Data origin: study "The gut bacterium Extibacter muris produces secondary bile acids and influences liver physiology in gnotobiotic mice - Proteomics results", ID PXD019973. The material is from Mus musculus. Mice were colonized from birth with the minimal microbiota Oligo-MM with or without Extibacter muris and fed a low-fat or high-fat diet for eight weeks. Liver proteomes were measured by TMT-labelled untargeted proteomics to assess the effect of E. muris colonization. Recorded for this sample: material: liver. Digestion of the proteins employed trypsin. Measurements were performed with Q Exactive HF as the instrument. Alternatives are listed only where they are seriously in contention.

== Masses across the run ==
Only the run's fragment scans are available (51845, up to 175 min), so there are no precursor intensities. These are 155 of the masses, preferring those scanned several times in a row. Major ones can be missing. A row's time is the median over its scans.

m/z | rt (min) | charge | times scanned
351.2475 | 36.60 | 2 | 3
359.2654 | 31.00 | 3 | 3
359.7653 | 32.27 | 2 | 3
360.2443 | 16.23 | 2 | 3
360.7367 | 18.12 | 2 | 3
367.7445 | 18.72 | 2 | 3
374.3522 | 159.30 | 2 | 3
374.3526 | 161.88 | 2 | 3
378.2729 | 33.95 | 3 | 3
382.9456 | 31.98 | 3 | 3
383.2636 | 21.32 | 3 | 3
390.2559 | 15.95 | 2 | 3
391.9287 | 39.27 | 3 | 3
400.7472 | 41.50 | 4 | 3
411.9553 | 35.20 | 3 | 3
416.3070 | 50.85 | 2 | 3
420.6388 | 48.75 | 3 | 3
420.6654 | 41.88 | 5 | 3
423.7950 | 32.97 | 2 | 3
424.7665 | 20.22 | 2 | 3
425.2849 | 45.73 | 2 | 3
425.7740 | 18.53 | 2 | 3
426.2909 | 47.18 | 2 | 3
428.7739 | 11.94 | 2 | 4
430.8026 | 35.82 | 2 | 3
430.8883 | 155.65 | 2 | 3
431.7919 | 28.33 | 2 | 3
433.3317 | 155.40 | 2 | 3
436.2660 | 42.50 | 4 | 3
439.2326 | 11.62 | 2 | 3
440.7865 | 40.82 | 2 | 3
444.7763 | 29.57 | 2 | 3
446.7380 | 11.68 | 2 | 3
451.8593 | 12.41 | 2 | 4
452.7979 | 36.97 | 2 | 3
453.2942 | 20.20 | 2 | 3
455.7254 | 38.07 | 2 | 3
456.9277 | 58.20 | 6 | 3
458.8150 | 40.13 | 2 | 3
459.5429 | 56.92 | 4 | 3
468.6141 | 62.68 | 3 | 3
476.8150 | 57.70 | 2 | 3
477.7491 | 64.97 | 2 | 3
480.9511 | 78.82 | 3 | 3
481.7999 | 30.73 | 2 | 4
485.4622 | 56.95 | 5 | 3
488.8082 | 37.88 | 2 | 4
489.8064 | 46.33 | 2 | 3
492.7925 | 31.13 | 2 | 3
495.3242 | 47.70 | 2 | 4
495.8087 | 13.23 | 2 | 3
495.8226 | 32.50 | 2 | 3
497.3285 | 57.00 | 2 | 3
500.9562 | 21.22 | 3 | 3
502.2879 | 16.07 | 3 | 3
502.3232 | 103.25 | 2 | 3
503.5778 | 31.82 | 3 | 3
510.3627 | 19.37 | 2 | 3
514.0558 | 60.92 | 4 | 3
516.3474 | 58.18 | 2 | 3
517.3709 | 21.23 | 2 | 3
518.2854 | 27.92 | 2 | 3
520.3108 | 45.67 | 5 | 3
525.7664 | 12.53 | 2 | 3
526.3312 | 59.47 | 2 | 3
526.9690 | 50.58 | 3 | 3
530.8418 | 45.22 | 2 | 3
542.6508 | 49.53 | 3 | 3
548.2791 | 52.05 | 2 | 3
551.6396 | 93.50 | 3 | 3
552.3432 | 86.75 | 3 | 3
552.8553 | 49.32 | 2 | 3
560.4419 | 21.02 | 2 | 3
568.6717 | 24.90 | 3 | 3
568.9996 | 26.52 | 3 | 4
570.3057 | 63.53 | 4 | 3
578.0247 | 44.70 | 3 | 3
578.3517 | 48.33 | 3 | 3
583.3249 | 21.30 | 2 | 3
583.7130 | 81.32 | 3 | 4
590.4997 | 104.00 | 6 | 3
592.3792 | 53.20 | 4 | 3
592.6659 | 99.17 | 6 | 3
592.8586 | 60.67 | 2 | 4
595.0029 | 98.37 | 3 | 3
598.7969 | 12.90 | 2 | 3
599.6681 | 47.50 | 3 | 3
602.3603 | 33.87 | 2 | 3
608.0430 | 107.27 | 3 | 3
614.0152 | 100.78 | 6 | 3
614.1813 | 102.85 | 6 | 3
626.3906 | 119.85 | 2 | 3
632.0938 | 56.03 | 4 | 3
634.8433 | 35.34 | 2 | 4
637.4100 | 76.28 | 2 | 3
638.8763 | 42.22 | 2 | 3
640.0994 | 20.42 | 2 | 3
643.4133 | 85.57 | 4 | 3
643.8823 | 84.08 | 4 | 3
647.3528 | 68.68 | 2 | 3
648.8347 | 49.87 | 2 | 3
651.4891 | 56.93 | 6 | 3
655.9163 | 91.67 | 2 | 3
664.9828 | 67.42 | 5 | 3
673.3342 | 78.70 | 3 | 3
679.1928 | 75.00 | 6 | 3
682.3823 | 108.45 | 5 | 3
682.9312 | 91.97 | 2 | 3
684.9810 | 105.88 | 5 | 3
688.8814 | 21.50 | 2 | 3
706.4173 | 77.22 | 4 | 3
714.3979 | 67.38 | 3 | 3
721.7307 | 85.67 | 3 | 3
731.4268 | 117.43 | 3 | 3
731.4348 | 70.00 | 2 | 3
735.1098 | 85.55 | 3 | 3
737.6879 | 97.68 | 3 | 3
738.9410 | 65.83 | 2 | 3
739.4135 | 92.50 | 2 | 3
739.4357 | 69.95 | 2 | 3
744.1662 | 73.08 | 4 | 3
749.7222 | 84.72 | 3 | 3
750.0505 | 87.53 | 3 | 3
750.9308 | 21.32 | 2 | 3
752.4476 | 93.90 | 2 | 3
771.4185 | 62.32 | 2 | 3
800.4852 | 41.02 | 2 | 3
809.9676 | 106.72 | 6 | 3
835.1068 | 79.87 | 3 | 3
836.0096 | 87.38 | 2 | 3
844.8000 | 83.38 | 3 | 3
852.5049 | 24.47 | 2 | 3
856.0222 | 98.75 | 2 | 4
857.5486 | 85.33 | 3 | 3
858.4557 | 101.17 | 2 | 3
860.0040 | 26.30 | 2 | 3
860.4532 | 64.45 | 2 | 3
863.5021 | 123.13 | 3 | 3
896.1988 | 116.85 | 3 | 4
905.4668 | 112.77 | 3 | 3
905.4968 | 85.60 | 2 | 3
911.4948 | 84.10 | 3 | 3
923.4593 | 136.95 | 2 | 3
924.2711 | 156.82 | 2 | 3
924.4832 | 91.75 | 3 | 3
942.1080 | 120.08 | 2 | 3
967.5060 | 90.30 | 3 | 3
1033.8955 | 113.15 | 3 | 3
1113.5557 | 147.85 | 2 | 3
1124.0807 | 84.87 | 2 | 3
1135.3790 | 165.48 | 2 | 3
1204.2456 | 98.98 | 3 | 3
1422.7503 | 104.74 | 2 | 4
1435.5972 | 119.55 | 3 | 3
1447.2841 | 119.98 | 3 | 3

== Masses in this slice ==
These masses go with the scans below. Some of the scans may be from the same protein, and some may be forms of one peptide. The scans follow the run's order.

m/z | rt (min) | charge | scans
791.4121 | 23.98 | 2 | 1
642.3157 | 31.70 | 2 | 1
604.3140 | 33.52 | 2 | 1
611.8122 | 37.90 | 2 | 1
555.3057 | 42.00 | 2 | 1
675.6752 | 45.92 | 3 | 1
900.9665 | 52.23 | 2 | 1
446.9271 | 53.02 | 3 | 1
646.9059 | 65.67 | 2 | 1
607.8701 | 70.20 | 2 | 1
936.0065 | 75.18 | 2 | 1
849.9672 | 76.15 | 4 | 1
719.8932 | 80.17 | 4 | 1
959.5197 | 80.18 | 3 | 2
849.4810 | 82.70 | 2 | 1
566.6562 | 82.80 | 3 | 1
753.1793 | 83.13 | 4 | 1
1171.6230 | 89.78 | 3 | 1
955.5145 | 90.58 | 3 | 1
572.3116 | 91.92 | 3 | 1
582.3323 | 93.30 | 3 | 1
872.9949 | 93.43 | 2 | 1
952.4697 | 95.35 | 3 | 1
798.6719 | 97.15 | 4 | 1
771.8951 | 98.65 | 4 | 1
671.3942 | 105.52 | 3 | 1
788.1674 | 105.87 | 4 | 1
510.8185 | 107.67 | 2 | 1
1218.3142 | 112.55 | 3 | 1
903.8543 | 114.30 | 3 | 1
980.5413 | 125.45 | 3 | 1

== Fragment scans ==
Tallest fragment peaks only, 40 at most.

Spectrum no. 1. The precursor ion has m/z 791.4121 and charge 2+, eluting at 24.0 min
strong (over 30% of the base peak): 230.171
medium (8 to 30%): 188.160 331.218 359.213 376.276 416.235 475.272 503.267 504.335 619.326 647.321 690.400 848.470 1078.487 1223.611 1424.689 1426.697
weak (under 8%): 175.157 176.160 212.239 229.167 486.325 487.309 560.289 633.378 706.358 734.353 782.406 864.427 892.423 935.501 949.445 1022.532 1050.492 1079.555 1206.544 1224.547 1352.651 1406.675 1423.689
Peaks accounted for:
376.276	y(1)
504.335	y(2)
633.378	y(3)
690.400	y(4)
848.470	y(6)
935.501	y(7)
1022.532	y(8)
1079.555	y(9)
1223.611	y(11)
359.213	b(1)
416.235	b(2)
503.267	b(3)
560.289	b(4)
647.321	b(5)
734.353	b(6)
892.423	b(8)
949.445	b(9)
1078.487	b(10)
1206.544	b(11)
486.325	y(2)-H2O
487.309	y(2)-NH3
331.218	a(1)
475.272	a(3)
619.326	a(5)
706.358	a(6)
864.427	a(8)
1050.492	a(10)
782.406	precursor-H2O^2
230.171	cleaved tag
Assignment: [+229.1629]-EGSGSSGTGEQK[+229.1629] (0.99)
Source protein: Stress-70 protein, mitochondrial (Hspa9, P38647)

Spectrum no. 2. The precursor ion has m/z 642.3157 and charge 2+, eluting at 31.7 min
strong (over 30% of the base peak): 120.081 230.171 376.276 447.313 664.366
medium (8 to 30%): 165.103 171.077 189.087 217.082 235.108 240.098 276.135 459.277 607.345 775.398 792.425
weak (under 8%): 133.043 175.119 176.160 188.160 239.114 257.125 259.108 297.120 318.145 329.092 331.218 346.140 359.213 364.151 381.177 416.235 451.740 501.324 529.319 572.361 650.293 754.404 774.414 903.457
Peaks accounted for:
376.276	y(1)
447.313	y(2)
607.345	y(3)
664.366	y(4)
792.425	y(5)
217.082	b(2)
364.151	b(3)
775.398	y(5)-NH3
903.457	y(6)-NH3
346.140	b(3)-H2O
189.087	a(2)
257.125	QQ internal
276.135	FQ internal
120.081	F immonium
133.043	C(cam) immonium
230.171	cleaved tag
Assignment: TDFQQGC[+57.0215]AK[+229.1629] (0.99)
Source protein: Persulfide dioxygenase ETHE1, mitochondrial (Ethe1, Q9DCM0)

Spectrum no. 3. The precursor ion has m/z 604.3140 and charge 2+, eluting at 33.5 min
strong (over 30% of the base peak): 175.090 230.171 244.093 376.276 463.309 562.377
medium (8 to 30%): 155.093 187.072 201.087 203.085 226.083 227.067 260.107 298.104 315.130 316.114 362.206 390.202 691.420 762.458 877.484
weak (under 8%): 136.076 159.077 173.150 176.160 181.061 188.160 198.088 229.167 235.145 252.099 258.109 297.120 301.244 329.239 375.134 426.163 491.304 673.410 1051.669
Peaks accounted for:
376.276	y(1)
463.309	y(2)
562.377	y(3)
691.420	y(4)
762.458	y(5)
877.484	y(6)
203.085	b(2)
673.410	y(4)-H2O
175.090	a(2)
159.077	DA-CO internal
187.072	DA internal
201.087	AE internal
244.093	QD internal
260.107	MQ internal
298.104	DAE-H2O internal
315.130	QDA internal
316.114	DAE internal
375.134	MQD internal
230.171	cleaved tag
Assignment: AMQDAEVSK[+229.1629] (0.99)
Source protein: Stress-70 protein, mitochondrial (Hspa9, P38647)

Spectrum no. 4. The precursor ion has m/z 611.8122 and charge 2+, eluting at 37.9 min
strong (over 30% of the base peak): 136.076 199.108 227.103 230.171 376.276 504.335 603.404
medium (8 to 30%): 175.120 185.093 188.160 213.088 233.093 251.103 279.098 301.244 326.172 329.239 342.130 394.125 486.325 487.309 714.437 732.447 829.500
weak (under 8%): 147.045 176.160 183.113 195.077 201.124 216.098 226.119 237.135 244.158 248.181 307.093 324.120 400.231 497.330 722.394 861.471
Peaks accounted for:
376.276	y(1)
504.335	y(2)
603.404	y(3)
732.447	y(4)
829.500	y(5)
279.098	b(2)
394.125	b(3)
486.325	y(2)-H2O
487.309	y(2)-NH3
714.437	y(4)-H2O
251.103	a(2)
185.093	DP-CO internal
199.108	PE-CO internal
213.088	DP internal
227.103	PE internal
324.120	DPE-H2O internal
326.172	PEV internal
342.130	DPE internal
136.076	Y immonium
230.171	cleaved tag
Assignment: YDDPEVQK[+229.1629] (0.99)
Source protein: Stress-70 protein, mitochondrial (Hspa9, P38647)

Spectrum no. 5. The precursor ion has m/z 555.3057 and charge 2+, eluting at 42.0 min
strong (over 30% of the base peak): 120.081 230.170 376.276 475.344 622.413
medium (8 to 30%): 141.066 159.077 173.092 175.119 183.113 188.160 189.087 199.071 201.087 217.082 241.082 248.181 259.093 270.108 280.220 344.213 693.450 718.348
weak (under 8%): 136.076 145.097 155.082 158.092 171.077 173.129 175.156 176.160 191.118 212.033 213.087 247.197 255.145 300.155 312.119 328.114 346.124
Peaks accounted for:
376.276	y(1)
475.344	y(2)
622.413	y(3)
693.450	y(4)
159.077	b(2)
141.066	b(2)-H2O
270.108	b(3)-H2O
328.114	SEE-H2O internal
346.124	SEE internal
120.081	F immonium
230.170	cleaved tag
Assignment: ASEEAFVK[+229.1629] (0.99)
Source protein: Clathrin light chain B (Cltb, Q6IRU5)

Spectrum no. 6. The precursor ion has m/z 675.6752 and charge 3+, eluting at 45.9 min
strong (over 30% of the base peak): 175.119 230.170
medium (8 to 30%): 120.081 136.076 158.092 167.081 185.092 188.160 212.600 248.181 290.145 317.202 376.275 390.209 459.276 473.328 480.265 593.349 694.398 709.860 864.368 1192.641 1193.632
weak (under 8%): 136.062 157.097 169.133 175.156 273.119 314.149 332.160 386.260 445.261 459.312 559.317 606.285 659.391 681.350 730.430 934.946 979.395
Peaks accounted for:
175.119	y(1)
390.209	y(3)
606.285	y(5)
864.368	y(7)
979.395	y(8)
317.202	b(1)
480.265	b(2)
593.349	b(3)
694.398	b(4)
158.092	y(1)-NH3
136.076	Y immonium
230.170	cleaved tag
Assignment: [+229.1629]-SYLTPVRDEESESQR (0.99)
Source protein: Protein phosphatase 1 regulatory subunit 12A (Ppp1r12a, Q9DBR7)

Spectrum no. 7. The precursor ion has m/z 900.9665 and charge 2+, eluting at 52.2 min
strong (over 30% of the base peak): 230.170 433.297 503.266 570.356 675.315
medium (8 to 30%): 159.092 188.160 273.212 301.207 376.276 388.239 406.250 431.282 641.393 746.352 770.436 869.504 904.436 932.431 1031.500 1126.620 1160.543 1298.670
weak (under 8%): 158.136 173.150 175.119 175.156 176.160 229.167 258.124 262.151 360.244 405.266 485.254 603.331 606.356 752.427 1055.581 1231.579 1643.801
Peaks accounted for:
376.276	y(1)
433.297	y(2)
570.356	y(3)
641.393	y(4)
770.436	y(5)
869.504	y(6)
1055.581	y(7)
1126.620	y(8)
1298.670	y(10)
301.207	b(1)
388.239	b(2)
503.266	b(3)
675.315	b(5)
746.352	b(6)
932.431	b(7)
1031.500	b(8)
1160.543	b(9)
1231.579	b(10)
752.427	y(5)-H2O
485.254	b(3)-H2O
273.212	a(1)
360.244	a(2)
904.436	a(7)
258.124	AW internal
159.092	W immonium
230.170	cleaved tag
Assignment: [+229.1629]-ASN[+0.9840]GDAWVEAHGK[+229.1629] (0.99)
Source protein: Stress-70 protein, mitochondrial (Hspa9, P38647)

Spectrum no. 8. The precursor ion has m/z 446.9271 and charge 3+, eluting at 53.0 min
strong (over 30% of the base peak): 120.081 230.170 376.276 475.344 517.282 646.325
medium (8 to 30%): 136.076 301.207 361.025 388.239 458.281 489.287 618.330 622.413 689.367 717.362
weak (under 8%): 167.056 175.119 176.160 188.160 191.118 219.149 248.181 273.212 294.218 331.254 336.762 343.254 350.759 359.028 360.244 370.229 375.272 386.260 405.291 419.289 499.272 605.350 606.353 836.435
Relative to scan 5, this peptide measures about 229.16 Da heavier. The peaks in common include scan 5's y(1), y(2) and y(3). Shifted by that mass: scan 5's b(2) to 388.239.
Peaks accounted for:
376.276	y(1)
475.344	y(2)
622.413	y(3)
301.207	b(1)
388.239	b(2)
517.282	b(3)
646.325	b(4)
717.362	b(5)
370.229	b(2)-H2O
499.272	b(3)-H2O
273.212	a(1)
360.244	a(2)
489.287	a(3)
618.330	a(4)
689.367	a(5)
120.081	F immonium
230.170	cleaved tag
Assignment: [+229.1629]-ASEEAFVK[+229.1629] (0.99)
Source protein: Clathrin light chain B (Cltb, Q6IRU5)

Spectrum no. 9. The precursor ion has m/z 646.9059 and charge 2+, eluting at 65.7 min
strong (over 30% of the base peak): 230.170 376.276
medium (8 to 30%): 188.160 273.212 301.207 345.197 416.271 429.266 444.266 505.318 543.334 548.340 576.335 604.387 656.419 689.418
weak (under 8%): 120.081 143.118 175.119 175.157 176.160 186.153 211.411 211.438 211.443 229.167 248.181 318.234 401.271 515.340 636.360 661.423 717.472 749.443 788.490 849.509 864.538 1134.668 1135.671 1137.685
Peaks accounted for:
376.276	y(1)
505.318	y(2)
604.387	y(3)
717.472	y(4)
864.538	y(5)
301.207	b(1)
429.266	b(2)
576.335	b(3)
689.418	b(4)
788.490	b(5)
273.212	a(1)
401.271	a(2)
548.340	a(3)
661.423	a(4)
120.081	F immonium
230.170	cleaved tag
Assignment: [+229.1629]-AQFLVEK[+229.1629] (0.99)
Source protein: Prohibitin-2 (Phb2, O35129)

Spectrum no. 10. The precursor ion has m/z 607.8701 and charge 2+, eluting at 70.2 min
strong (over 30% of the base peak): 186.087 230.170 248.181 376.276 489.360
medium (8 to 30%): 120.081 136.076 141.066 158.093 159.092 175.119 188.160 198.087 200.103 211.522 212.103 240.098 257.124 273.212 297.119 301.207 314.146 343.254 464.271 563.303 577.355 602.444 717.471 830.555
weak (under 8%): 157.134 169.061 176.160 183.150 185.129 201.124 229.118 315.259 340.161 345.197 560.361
Peaks accounted for:
376.276	y(1)
489.360	y(2)
602.444	y(3)
717.471	y(4)
830.555	y(5)
186.087	b(2)
257.124	b(3)
314.146	b(4)
169.061	b(2)-NH3
240.098	b(3)-NH3
297.119	b(4)-NH3
158.093	a(2)
200.103	AAG internal
230.170	cleaved tag
Assignment: NAAGALDLLK[+229.1629] (0.99)
Source protein: Transcription elongation factor A protein 1 (Tcea1, P10711)

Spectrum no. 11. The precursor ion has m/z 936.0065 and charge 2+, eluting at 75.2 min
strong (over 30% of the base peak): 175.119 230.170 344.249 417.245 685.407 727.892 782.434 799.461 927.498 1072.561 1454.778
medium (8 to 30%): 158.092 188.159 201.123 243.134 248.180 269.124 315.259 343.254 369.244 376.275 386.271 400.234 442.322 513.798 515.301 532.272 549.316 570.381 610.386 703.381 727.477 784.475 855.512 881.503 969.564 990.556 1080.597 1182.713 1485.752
Peaks accounted for:
175.119	y(1)
417.245	y(3)
532.272	y(4)
1072.561	y(10)
1485.752	y(14)
386.271	b(1)
799.461	b(5)
969.564	b(7)
513.798	b(8)^2
549.316	b(9)^2
1454.778	b(12)
727.892	b(12)^2
158.092	y(1)-NH3
610.386	b(3)-NH3
782.434	b(5)-NH3
881.503	b(6)-NH3
1080.597	b(9)-NH3
927.498	precursor-NH3^2
243.134	LE internal
230.170	cleaved tag
Assignment: [+229.1629]-RLQGDVAGALEDLER (0.90)
Source protein: Tetratricopeptide repeat protein 36 (Ttc36, Q8VBW8)

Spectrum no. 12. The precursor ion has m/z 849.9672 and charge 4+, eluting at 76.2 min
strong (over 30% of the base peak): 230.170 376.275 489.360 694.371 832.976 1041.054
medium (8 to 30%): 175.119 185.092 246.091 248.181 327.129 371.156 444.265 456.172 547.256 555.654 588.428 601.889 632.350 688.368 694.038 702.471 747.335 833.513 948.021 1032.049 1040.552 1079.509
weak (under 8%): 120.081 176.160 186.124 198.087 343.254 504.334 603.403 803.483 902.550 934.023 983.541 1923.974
Peaks accounted for:
376.275	y(1)
489.360	y(2)
588.428	y(3)
702.471	y(4)
833.513	y(5)
601.889	b(4)^2
832.976	b(8)^2
555.654	b(8)^3
948.021	b(10)^2
632.350	b(10)^3
983.541	b(11)^2
1041.054	b(12)^2
694.371	b(12)^3
1032.049	b(12)-H2O^2
185.092	PS internal
246.091	MN internal
371.156	ADPS internal
230.170	cleaved tag
Assignment: [+229.1629]-EK[+229.1629]EK[+229.1629]PSYDTEADPSEGLMNVLK[+229.1629] (0.90)
Source protein: Calcyclin-binding protein (Cacybp, Q9CXW3)

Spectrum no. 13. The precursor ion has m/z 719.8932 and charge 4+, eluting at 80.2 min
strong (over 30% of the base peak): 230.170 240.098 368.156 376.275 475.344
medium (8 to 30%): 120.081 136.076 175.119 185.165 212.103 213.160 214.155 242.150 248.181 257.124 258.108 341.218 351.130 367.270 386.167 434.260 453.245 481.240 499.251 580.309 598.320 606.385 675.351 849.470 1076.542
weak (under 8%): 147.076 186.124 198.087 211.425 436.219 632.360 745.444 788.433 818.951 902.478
Peaks accounted for:
376.275	y(1)
475.344	y(2)
606.385	y(3)
849.470	y(5)
818.951	y(10)^2
258.108	b(2)
386.167	b(3)
499.251	b(4)
598.320	b(5)
240.098	b(2)-H2O
368.156	b(3)-H2O
481.240	b(4)-H2O
580.309	b(5)-H2O
185.165	IV-CO internal
213.160	IV internal
214.155	QI-CO internal
242.150	QI internal
257.124	QQ internal
341.218	QIV internal
675.351	SK[+229.1629]DD internal
230.170	cleaved tag
Assignment: EQQIVIQSSGGLSK[+229.1629]DDIENMVK[+229.1629] (0.90)
Source protein: Stress-70 protein, mitochondrial (Hspa9, P38647)

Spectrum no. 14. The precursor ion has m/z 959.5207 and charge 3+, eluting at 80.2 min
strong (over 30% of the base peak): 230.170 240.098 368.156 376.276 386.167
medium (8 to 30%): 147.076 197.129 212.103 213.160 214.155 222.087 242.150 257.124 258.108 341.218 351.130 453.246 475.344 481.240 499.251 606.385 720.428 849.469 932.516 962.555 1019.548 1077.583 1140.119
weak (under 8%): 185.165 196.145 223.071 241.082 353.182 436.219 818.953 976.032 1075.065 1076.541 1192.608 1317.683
Same neutral mass as scan 13, in a different charge state and at about the same time. Shared peaks include that scan's b(2), b(3), b(4), y(1), y(2), y(3), y(5) and y(10)^2.
Peaks accounted for:
376.276	y(1)
475.344	y(2)
606.385	y(3)
720.428	y(4)
849.469	y(5)
962.555	y(6)
1077.583	y(7)
1192.608	y(8)
818.953	y(10)^2
932.516	y(13)^2
976.032	y(14)^2
1019.548	y(15)^2
1140.119	y(17)^2
258.108	b(2)
386.167	b(3)
499.251	b(4)
1075.065	y(16)-NH3^2
240.098	b(2)-H2O
241.082	b(2)-NH3
368.156	b(3)-H2O
481.240	b(4)-H2O
185.165	IV-CO internal
213.160	IV internal
214.155	QI-CO internal
242.150	QI internal
257.124	QQ internal
341.218	QIV internal
230.170	cleaved tag
Assignment: EQQIVIQSSGGLSK[+229.1629]DDIENMVK[+229.1629] (0.99)
Source protein: Stress-70 protein, mitochondrial (Hspa9, P38647)

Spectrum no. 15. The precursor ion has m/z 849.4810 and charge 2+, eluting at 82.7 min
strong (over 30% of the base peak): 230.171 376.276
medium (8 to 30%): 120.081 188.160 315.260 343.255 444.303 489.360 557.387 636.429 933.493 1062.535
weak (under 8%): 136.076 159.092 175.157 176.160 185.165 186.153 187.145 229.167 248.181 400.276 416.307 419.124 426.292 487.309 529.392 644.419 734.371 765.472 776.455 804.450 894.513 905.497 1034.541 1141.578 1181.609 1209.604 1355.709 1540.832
Peaks accounted for:
376.276	y(1)
489.360	y(2)
636.429	y(3)
765.472	y(4)
894.513	y(5)
1141.578	y(7)
1355.709	y(9)
343.255	b(1)
444.303	b(2)
557.387	b(3)
644.419	b(4)
804.450	b(5)
933.493	b(6)
1062.535	b(7)
1209.604	b(8)
426.292	b(2)-H2O
315.260	a(1)
416.307	a(2)
529.392	a(3)
776.455	a(5)
905.497	a(6)
1034.541	a(7)
1181.609	a(8)
419.124	C[+57.0215]EE internal
120.081	F immonium
230.171	cleaved tag
Assignment: [+229.1629]-LTLSC[+57.0215]EEFIK[+229.1629] (0.99)
Source protein: Persulfide dioxygenase ETHE1, mitochondrial (Ethe1, Q9DCM0)

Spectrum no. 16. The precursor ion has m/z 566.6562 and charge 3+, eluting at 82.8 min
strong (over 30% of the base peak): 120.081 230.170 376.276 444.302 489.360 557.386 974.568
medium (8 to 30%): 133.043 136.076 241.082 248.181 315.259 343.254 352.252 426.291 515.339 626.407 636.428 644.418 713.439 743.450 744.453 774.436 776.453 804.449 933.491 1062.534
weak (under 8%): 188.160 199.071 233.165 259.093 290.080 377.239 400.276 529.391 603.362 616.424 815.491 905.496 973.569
Same neutral mass as scan 15, in a different charge state and at about the same time. Shared peaks include scan 15's b(3), b(4), b(5), b(6), b(7), y(1), y(2) and y(3).
Peaks accounted for:
376.276	y(1)
489.360	y(2)
636.428	y(3)
343.254	b(1)
444.302	b(2)
557.386	b(3)
644.418	b(4)
804.449	b(5)
933.491	b(6)
1062.534	b(7)
426.291	b(2)-H2O
626.407	b(4)-H2O
315.259	a(1)
529.391	a(3)
616.424	a(4)
776.453	a(5)
905.496	a(6)
241.082	EE-H2O internal
259.093	EE internal
290.080	C[+57.0215]E internal
120.081	F immonium
133.043	C(cam) immonium
230.170	cleaved tag
Assignment: [+229.1629]-LTLSC[+57.0215]EEFIK[+229.1629] (0.99)
Source protein: Persulfide dioxygenase ETHE1, mitochondrial (Ethe1, Q9DCM0)

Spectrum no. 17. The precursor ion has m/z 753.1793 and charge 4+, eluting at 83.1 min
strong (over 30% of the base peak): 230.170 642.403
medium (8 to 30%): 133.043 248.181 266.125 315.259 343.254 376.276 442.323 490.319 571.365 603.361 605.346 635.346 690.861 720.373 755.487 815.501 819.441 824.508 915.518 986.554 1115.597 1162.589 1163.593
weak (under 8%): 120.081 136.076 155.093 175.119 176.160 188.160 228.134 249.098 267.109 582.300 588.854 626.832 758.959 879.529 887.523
Peaks accounted for:
376.276	y(1)
490.319	y(2)
605.346	y(3)
720.373	y(4)
819.441	y(5)
588.854	y(6)^2
758.959	y(9)^2
815.501	y(10)^2
879.529	y(11)^2
343.254	b(1)
442.323	b(2)
571.365	b(3)
642.403	b(4)
755.487	b(5)
915.518	b(6)
986.554	b(7)
1115.597	b(8)
626.832	b(9)^2
690.861	b(10)^2
315.259	a(1)
887.523	a(6)
228.134	IN internal
249.098	EH-H2O internal
266.125	HQ internal
267.109	EH internal
133.043	C(cam) immonium
230.170	cleaved tag
Assignment: [+229.1629]-LVEALC[+57.0215]AEHQINLIK[+229.1629]VDDNK[+229.1629] (0.99)
Source protein: Small ribosomal subunit protein eS12 (Rps12, P63323)

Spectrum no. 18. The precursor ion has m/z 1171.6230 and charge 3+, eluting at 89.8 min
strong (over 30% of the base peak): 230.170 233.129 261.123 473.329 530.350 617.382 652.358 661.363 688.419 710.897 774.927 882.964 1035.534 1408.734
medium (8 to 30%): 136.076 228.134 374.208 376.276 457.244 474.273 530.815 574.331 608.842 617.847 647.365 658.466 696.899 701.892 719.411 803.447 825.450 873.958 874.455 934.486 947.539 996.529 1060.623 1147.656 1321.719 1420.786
Peaks accounted for:
376.276	y(1)
473.329	y(2)
530.350	y(3)
617.382	y(4)
688.419	y(5)
803.447	y(6)
934.486	y(7)
1035.534	y(8)
1408.734	y(11)
658.466	b(2)
947.539	b(4)
474.273	b(4)^2
1060.623	b(5)
530.815	b(5)^2
1147.656	b(6)
574.331	b(6)^2
617.847	b(7)^2
1321.719	b(8)
661.363	b(8)^2
1420.786	b(9)
710.897	b(9)^2
774.927	b(10)^2
825.450	b(11)^2
882.964	b(12)^2
996.529	b(14)^2
608.842	b(7)-H2O^2
652.358	b(8)-H2O^2
701.892	b(9)-H2O^2
873.958	b(12)-H2O^2
874.455	b(12)-NH3^2
228.134	VQ internal
233.129	PY-CO internal
261.123	PY internal
374.208	LPY internal
136.076	Y immonium
230.170	cleaved tag
Assignment: [+229.1629]-AK[+229.1629]C[+57.0215]ELSSSVQTDINLPYLTMDASGPK[+229.1629] (0.99)
Source protein: Stress-70 protein, mitochondrial (Hspa9, P38647)

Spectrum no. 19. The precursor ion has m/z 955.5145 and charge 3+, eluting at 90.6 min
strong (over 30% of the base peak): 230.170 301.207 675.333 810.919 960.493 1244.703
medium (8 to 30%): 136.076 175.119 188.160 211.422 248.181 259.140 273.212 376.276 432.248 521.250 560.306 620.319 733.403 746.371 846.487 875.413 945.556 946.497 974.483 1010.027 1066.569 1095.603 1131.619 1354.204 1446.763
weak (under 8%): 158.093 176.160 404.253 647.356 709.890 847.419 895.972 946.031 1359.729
Peaks accounted for:
175.119	y(1)
521.250	y(5)
620.319	y(6)
733.403	y(7)
846.487	y(8)
945.556	y(9)
1131.619	y(11)
1244.703	y(12)
1359.729	y(13)
1446.763	y(14)
946.031	y(16)^2
1095.603	y(19)^2
301.207	b(1)
432.248	b(2)
560.306	b(3)
675.333	b(4)
746.371	b(5)
875.413	b(6)
974.483	b(7)
709.890	b(9)^2
810.919	b(11)^2
895.972	b(13)^2
960.493	b(14)^2
1010.027	b(15)^2
1066.569	b(16)^2
158.093	y(1)-NH3
259.140	y(2)-NH3
273.212	a(1)
404.253	a(2)
847.419	a(6)
647.356	SK[+229.1629]SD internal
230.170	cleaved tag
Assignment: [+229.1629]-AMQDAEVSK[+229.1629]SDIGEVILVGGMTR (0.99)
Source protein: Stress-70 protein, mitochondrial (Hspa9, P38647)

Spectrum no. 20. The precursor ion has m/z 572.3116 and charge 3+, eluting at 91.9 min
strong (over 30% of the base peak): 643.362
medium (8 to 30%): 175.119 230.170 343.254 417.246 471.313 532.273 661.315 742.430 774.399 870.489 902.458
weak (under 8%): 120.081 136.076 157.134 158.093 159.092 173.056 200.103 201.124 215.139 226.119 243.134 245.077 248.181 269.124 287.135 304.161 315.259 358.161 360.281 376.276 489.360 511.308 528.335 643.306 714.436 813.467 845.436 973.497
Compared with scan 11, this peptide measures about 156.09 Da lighter. Shared peaks include that scan's y(1), y(3) and y(4). Moved by the same mass: scan 11's b(5) to 643.362 (b(4) here), b(7) to 813.467 (b(6) here).
Peaks accounted for:
175.119	y(1)
304.161	y(2)
417.246	y(3)
532.273	y(4)
661.315	y(5)
774.399	y(6)
845.436	y(7)
902.458	y(8)
973.497	y(9)
343.254	b(1)
471.313	b(2)
528.335	b(3)
643.362	b(4)
742.430	b(5)
813.467	b(6)
870.489	b(7)
158.093	y(1)-NH3
287.135	y(2)-NH3
643.306	y(5)-H2O
511.308	b(3)-NH3
315.259	a(1)
714.436	a(5)
173.056	GD internal
200.103	AGA internal
215.139	LE-CO internal
243.134	LE internal
245.077	ED internal
358.161	LED internal
230.170	cleaved tag
Assignment: [+229.1629]-LQGDVAGALEDLER (0.99)
Source protein: Tetratricopeptide repeat protein 36 (Ttc36, Q8VBW8)

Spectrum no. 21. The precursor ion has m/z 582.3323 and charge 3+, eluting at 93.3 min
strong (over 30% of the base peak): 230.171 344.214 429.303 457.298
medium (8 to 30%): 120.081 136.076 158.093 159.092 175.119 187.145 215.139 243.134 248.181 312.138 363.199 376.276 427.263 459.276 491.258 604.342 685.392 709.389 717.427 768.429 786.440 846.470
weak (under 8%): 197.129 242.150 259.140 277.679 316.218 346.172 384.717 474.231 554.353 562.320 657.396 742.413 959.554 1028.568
Peaks accounted for:
175.119	y(1)
363.199	y(3)
491.258	y(4)
604.342	y(5)
717.427	y(6)
846.470	y(7)
959.554	y(8)
344.214	b(1)
457.298	b(2)
554.353	b(3)
685.392	b(4)
786.440	b(5)
1028.568	b(7)
158.093	y(1)-NH3
259.140	y(2)-NH3
346.172	y(3)-NH3
474.231	y(4)-NH3
768.429	b(5)-H2O
316.218	a(1)
429.303	a(2)
657.396	a(4)
187.145	TL-CO internal
197.129	TL-H2O internal
215.139	TL internal
242.150	LQ internal
243.134	LE internal
230.171	cleaved tag
Assignment: [+229.1629]-NIPMTLELLQSTR (0.99)
Source protein: Transcription elongation factor A protein 1 (Tcea1, P10711)

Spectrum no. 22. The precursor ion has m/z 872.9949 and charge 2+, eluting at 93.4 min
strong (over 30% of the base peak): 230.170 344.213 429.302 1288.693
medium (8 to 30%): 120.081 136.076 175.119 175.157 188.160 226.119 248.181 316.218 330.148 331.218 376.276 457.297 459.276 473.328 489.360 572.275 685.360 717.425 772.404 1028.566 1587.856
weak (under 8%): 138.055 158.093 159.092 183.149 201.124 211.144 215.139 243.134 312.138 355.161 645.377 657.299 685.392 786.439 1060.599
Same neutral mass as scan 21, at another charge and at about the same time. The peaks in common include that scan's b(1), b(2), b(4), b(5), b(7), y(1) and y(6).
Peaks accounted for:
175.119	y(1)
717.425	y(6)
1060.599	y(9)
1288.693	y(11)
344.213	b(1)
457.297	b(2)
685.392	b(4)
786.439	b(5)
1028.566	b(7)
158.093	y(1)-NH3
316.218	a(1)
429.302	a(2)
183.149	IP-CO internal
211.144	IP internal
215.139	TL internal
243.134	LE internal
312.138	PMT-H2O internal
330.148	PMT internal
572.275	PMTLE internal
685.360	PMTLEL internal
230.170	cleaved tag
Assignment: [+229.1629]-NIPMTLELLQSTR (0.99)
Source protein: Transcription elongation factor A protein 1 (Tcea1, P10711)

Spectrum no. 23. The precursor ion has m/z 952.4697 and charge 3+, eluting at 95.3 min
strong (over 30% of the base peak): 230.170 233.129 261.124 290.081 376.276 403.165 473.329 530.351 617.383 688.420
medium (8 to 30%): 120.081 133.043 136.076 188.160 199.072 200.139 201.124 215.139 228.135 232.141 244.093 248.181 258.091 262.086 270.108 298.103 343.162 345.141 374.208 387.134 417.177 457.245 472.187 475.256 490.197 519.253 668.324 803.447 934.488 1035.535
Relative to scan 18, the neutral mass is about 657.46 Da lighter. The peaks in common include that scan's y(1), y(2), y(3), y(4), y(5), y(6), y(7) and y(8). Moved by the same mass: scan 18's b(4) to 290.081 (b(2) here), b(5) to 403.165 (b(3) here), b(6) to 490.197 (b(4) here).
Peaks accounted for:
376.276	y(1)
473.329	y(2)
530.351	y(3)
617.383	y(4)
688.420	y(5)
803.447	y(6)
934.488	y(7)
1035.535	y(8)
290.081	b(2)
403.165	b(3)
490.197	b(4)
472.187	b(4)-H2O
133.043	a(1)
262.086	a(2)
200.139	VQ-CO internal
201.124	LS internal
215.139	LT internal
228.135	VQ internal
233.129	PY-CO internal
261.124	PY internal
343.162	DIN internal
345.141	QTD internal
374.208	LPY internal
475.256	PYLT internal
136.076	Y immonium
230.170	cleaved tag
Assignment: C[+57.0215]ELSSSVQTDINLPYLTMDASGPK[+229.1629] (0.90)
Source protein: Stress-70 protein, mitochondrial (Hspa9, P38647)

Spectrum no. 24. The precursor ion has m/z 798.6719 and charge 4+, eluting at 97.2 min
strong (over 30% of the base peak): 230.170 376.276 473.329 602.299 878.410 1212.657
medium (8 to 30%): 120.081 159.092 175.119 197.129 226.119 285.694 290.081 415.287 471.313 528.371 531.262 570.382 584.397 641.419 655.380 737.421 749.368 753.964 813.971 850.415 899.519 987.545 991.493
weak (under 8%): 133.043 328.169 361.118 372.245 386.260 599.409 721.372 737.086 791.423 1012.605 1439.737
Peaks accounted for:
175.119	y(1)
791.423	y(6)
987.545	y(8)
1212.657	y(10)
813.971	y(12)^2
531.262	b(3)
602.299	b(4)
749.368	b(5)
878.410	b(6)
991.493	b(7)
721.372	a(5)
850.415	a(6)
328.169	PVM internal
361.118	C[+57.0215]EA internal
528.371	IGK[+229.1629] internal
599.409	AIGK[+229.1629] internal
120.081	F immonium
133.043	C(cam) immonium
159.092	W immonium
230.170	cleaved tag
Assignment: [+229.1629]-EGDAFELTC[+57.0215]EAIGK[+229.1629]PQPVMVTWVR (0.90)
Source protein: Cell adhesion molecule 1 (Cadm1, Q8R5M8)
Probably co-isolated: [+229.1629]-AAVLWELHK[+229.1629]PFTIEDIEVAPPK[+229.1629] (4+, m/z 798.47): b(2) 372.245, y(1) 376.276, b(3) 471.313, y(2) 473.329, y(3) 570.382, b(4) 584.397, y(4) 641.419, b(6) 899.519, b(7) 1012.605

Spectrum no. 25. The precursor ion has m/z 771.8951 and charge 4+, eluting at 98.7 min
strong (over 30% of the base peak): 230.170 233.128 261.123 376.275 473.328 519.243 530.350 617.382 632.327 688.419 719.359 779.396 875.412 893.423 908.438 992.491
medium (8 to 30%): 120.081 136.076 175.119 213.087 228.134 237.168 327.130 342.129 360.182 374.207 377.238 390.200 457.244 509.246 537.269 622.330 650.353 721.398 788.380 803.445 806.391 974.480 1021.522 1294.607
Compared with scan 23, the neutral mass is about 229.16 Da heavier. The peaks in common include that scan's y(1), y(2), y(3), y(4), y(5) and y(6). Shifted by that mass: that scan's b(2) to 519.243, b(3) to 632.327, b(4) to 719.359.
Peaks accounted for:
376.275	y(1)
473.328	y(2)
237.168	y(2)^2
530.350	y(3)
617.382	y(4)
688.419	y(5)
803.445	y(6)
390.200	b(1)
519.243	b(2)
632.327	b(3)
719.359	b(4)
806.391	b(5)
893.423	b(6)
992.491	b(7)
788.380	b(5)-H2O
875.412	b(6)-H2O
974.480	b(7)-H2O
228.134	VQ internal
233.128	PY-CO internal
261.123	PY internal
374.207	LPY internal
509.246	YLTM internal
136.076	Y immonium
230.170	cleaved tag
Assignment: [+229.1629]-C[+57.0215]ELSSSVQTDINLPYLTMDASGPK[+229.1629] (0.99)
Source protein: Stress-70 protein, mitochondrial (Hspa9, P38647)

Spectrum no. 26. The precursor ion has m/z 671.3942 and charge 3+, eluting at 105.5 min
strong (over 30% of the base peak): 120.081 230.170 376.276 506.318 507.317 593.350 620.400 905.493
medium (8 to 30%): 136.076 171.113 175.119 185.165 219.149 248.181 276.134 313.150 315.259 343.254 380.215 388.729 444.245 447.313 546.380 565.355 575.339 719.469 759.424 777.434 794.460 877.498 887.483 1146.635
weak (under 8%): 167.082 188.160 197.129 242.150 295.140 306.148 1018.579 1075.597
Peaks accounted for:
376.276	y(1)
507.317	y(2)
620.400	y(3)
719.469	y(4)
343.254	b(1)
506.318	b(2)
593.350	b(3)
777.434	b(5)
905.493	b(6)
1018.579	b(7)
1075.597	b(8)
1146.635	b(9)
575.339	b(3)-H2O
759.424	b(5)-H2O
887.483	b(6)-H2O
315.259	a(1)
565.355	a(3)
877.498	a(6)
171.113	IG internal
242.150	QI internal
276.134	GAF internal
295.140	PSQ-H2O internal
313.150	PSQ internal
120.081	F immonium
136.076	Y immonium
230.170	cleaved tag
Assignment: [+229.1629]-LYSPSQIGAFVLMK[+229.1629] (0.99)
Source protein: Stress-70 protein, mitochondrial (Hspa9, P38647)

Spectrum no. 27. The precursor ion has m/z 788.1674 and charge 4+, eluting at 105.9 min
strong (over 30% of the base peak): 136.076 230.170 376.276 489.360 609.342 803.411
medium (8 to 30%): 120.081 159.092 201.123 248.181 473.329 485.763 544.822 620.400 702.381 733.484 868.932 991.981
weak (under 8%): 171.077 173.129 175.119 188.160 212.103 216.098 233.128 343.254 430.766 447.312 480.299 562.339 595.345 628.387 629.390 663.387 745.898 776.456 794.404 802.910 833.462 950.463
Peaks accounted for:
376.276	y(1)
489.360	y(2)
620.400	y(3)
733.484	y(4)
430.766	b(4)^2
480.299	b(5)^2
544.822	b(6)^2
609.342	b(7)^2
702.381	b(8)^2
745.898	b(9)^2
803.411	b(10)^2
868.932	b(11)^2
950.463	b(12)^2
794.404	b(10)-H2O^2
991.981	b(13)-H2O^2
173.129	TV-CO internal
201.123	TV internal
216.098	SQ internal
136.076	Y immonium
159.092	W immonium
230.170	cleaved tag
Assignment: [+229.1629]-GK[+229.1629]SEVEEWSDMYTVTSQLMLK[+229.1629] isolated at M+1 (0.95)
Source protein: Cell adhesion molecule 1 (Cadm1, Q8R5M8)

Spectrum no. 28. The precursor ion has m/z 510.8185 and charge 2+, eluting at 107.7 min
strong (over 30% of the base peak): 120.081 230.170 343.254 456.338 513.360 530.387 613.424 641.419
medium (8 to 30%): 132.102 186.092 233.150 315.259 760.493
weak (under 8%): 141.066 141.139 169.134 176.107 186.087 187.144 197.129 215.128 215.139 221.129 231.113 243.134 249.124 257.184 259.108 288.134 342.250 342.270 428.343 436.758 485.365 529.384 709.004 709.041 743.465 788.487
Peaks accounted for:
132.102	y(1)
233.150	y(2)
343.254	b(1)
456.338	b(2)
513.360	b(3)
641.419	b(4)
788.487	b(5)
215.139	y(2)-H2O
315.259	a(1)
428.343	a(2)
485.365	a(3)
613.424	a(4)
760.493	a(5)
186.087	GQ internal
221.129	FT-CO internal
231.113	FT-H2O internal
249.124	FT internal
120.081	F immonium
230.170	cleaved tag
Assignment: [+229.1629]-LLGQFTL (0.99)
Source protein: Stress-70 protein, mitochondrial (Hspa9, P38647)

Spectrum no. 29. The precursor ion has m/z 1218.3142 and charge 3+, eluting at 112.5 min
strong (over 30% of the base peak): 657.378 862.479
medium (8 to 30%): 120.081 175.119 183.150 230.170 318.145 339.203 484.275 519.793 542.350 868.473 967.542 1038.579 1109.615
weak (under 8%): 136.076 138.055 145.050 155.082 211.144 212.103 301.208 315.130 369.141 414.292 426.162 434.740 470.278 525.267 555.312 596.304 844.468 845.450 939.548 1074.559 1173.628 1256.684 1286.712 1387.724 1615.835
Peaks accounted for:
175.119	y(1)
862.479	y(8)
1074.559	y(10)
1173.628	y(11)
1286.712	y(12)
301.208	b(1)
414.292	b(2)
542.350	b(3)
657.378	b(4)
868.473	b(6)
967.542	b(7)
1038.579	b(8)
1109.615	b(9)
1256.684	b(10)
1387.724	b(11)
1615.835	b(13)
844.468	y(8)-H2O
845.450	y(8)-NH3
939.548	a(7)
155.082	PG internal
183.150	PI-CO internal
211.144	PI internal
212.103	PN internal
315.130	QGE internal
318.145	PGY internal
339.203	PIQ internal
525.267	PIQGE internal
596.304	PIQGEA internal
120.081	F immonium
136.076	Y immonium
230.170	cleaved tag
Assignment: [+229.1629]-ALQDPNVAAFMVEPIQGEAGVIVPDPGYLTGVR (0.99)
Source protein: Ornithine aminotransferase, mitochondrial (Oat, P29758)

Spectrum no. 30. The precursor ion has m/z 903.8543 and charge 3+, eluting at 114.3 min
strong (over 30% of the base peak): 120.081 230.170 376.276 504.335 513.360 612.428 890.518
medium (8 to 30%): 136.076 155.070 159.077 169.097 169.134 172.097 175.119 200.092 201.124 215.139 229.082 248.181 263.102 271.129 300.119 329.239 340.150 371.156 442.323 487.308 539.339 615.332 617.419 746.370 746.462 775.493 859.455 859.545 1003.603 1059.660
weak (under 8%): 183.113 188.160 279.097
Peaks accounted for:
376.276	y(1)
504.335	y(2)
617.419	y(3)
746.462	y(4)
859.545	y(5)
1059.660	y(7)
329.239	b(1)
442.323	b(2)
513.360	b(3)
612.428	b(4)
775.493	b(5)
890.518	b(6)
1003.603	b(7)
487.308	y(2)-NH3
159.077	GT internal
183.113	IS-H2O internal
201.124	IS internal
263.102	FD internal
279.097	YD internal
120.081	F immonium
136.076	Y immonium
230.170	cleaved tag
Assignment: [+229.1629]-VIAVYDLGGGTFDISILEIQK[+229.1629] (0.99)
Source protein: Stress-70 protein, mitochondrial (Hspa9, P38647)

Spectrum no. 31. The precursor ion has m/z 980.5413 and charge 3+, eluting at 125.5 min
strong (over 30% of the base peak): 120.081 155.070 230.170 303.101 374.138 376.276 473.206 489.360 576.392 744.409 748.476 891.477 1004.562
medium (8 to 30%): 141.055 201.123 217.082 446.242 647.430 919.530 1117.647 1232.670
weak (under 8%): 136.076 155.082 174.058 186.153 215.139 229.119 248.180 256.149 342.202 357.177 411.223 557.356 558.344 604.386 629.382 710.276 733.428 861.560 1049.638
Peaks accounted for:
376.276	y(1)
489.360	y(2)
576.392	y(3)
647.430	y(4)
748.476	y(5)
861.560	y(6)
1049.638	y(8)
558.344	b(4)
629.382	b(5)
744.409	b(6)
891.477	b(7)
1004.562	b(8)
1117.647	b(9)
1232.670	b(10)
201.123	IS internal
215.139	TL internal
217.082	SE internal
229.119	LD internal
342.202	LLD internal
120.081	F immonium
230.170	cleaved tag
Assignment: [+229.1629]-LGSAADFLLDISETDLSTLTASIK[+229.1629] (0.99)
Source protein: Filamin-B (Flnb, Q80X90)

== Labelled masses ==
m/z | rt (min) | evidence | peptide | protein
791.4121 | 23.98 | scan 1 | [+229.1629]-EGSGSSGTGEQK[+229.1629] | Hspa9
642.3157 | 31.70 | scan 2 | TDFQQGC[+57.0215]AK[+229.1629] | Ethe1
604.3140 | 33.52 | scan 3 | AMQDAEVSK[+229.1629] | Hspa9
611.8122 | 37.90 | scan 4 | YDDPEVQK[+229.1629] | Hspa9
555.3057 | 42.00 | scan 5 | ASEEAFVK[+229.1629] | Cltb
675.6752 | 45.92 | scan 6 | [+229.1629]-SYLTPVRDEESESQR | Ppp1r12a
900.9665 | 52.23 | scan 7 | [+229.1629]-ASN[+0.9840]GDAWVEAHGK[+229.1629] | Hspa9
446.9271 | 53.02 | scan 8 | [+229.1629]-ASEEAFVK[+229.1629] | Cltb
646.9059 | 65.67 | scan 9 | [+229.1629]-AQFLVEK[+229.1629] | Phb2
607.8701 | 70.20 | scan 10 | NAAGALDLLK[+229.1629] | Tcea1
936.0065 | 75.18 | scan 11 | [+229.1629]-RLQGDVAGALEDLER | Ttc36
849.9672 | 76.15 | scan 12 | [+229.1629]-EK[+229.1629]EK[+229.1629]PSYDTEADPSEGLMNVLK[+229.1629] | Cacybp
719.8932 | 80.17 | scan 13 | EQQIVIQSSGGLSK[+229.1629]DDIENMVK[+229.1629] | Hspa9
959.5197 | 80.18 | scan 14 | EQQIVIQSSGGLSK[+229.1629]DDIENMVK[+229.1629] | Hspa9
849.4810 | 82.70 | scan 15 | [+229.1629]-LTLSC[+57.0215]EEFIK[+229.1629] | Ethe1
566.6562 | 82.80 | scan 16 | [+229.1629]-LTLSC[+57.0215]EEFIK[+229.1629] | Ethe1
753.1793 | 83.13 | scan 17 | [+229.1629]-LVEALC[+57.0215]AEHQINLIK[+229.1629]VDDNK[+229.1629] | Rps12
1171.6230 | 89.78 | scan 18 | [+229.1629]-AK[+229.1629]C[+57.0215]ELSSSVQTDINLPYLTMDASGPK[+229.1629] | Hspa9
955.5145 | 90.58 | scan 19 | [+229.1629]-AMQDAEVSK[+229.1629]SDIGEVILVGGMTR | Hspa9
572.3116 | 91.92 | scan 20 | [+229.1629]-LQGDVAGALEDLER | Ttc36
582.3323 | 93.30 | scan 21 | [+229.1629]-NIPMTLELLQSTR | Tcea1
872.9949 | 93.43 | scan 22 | [+229.1629]-NIPMTLELLQSTR | Tcea1
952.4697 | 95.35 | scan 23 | C[+57.0215]ELSSSVQTDINLPYLTMDASGPK[+229.1629] | Hspa9
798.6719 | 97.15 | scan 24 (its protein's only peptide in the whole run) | [+229.1629]-EGDAFELTC[+57.0215]EAIGK[+229.1629]PQPVMVTWVR | Cadm1 (rests on one peptide)
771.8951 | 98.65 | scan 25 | [+229.1629]-C[+57.0215]ELSSSVQTDINLPYLTMDASGPK[+229.1629] | Hspa9
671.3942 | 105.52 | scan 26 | [+229.1629]-LYSPSQIGAFVLMK[+229.1629] | Hspa9
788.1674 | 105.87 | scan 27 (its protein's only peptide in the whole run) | [+229.1629]-GK[+229.1629]SEVEEWSDMYTVTSQLMLK[+229.1629] isolated at M+1 | Cadm1 (rests on one peptide)
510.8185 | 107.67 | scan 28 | [+229.1629]-LLGQFTL | Hspa9
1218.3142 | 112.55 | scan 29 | [+229.1629]-ALQDPNVAAFMVEPIQGEAGVIVPDPGYLTGVR | Oat
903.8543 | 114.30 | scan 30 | [+229.1629]-VIAVYDLGGGTFDISILEIQK[+229.1629] | Hspa9
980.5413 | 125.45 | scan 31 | [+229.1629]-LGSAADFLLDISETDLSTLTASIK[+229.1629] | Flnb

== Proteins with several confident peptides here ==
- Scans 1, 3, 4, 7, 13, 14, 18, 19, 23, 25, 26, 28 and 30: 11 peptides of Stress-70 protein, mitochondrial (Hspa9, P38647). These scans cover residues 128-135, 147-173, 239-259, 315-340, 369-391, 499-505, 542-563 and 660-671 of its 679 residues.
- Scans 2, 15 and 16: 2 peptides of Persulfide dioxygenase ETHE1, mitochondrial (Ethe1, Q9DCM0). These scans cover residues 164-172 and 215-224 of its 254 residues.
- Scans 10, 21 and 22: 2 peptides of Transcription elongation factor A protein 1 (Tcea1, P10711). These scans cover residues 20-29 and 33-45 of its 301 residues.
- Scans 11 and 20: 2 peptides of Tetratricopeptide repeat protein 36 (Ttc36, Q8VBW8). These scans cover residues 93-107 of its 186 residues.
- Scans 24 and 27: 2 peptides of Cell adhesion molecule 1 (Cadm1, Q8R5M8). These scans cover residues 191-211 and 262-285 of its 456 residues.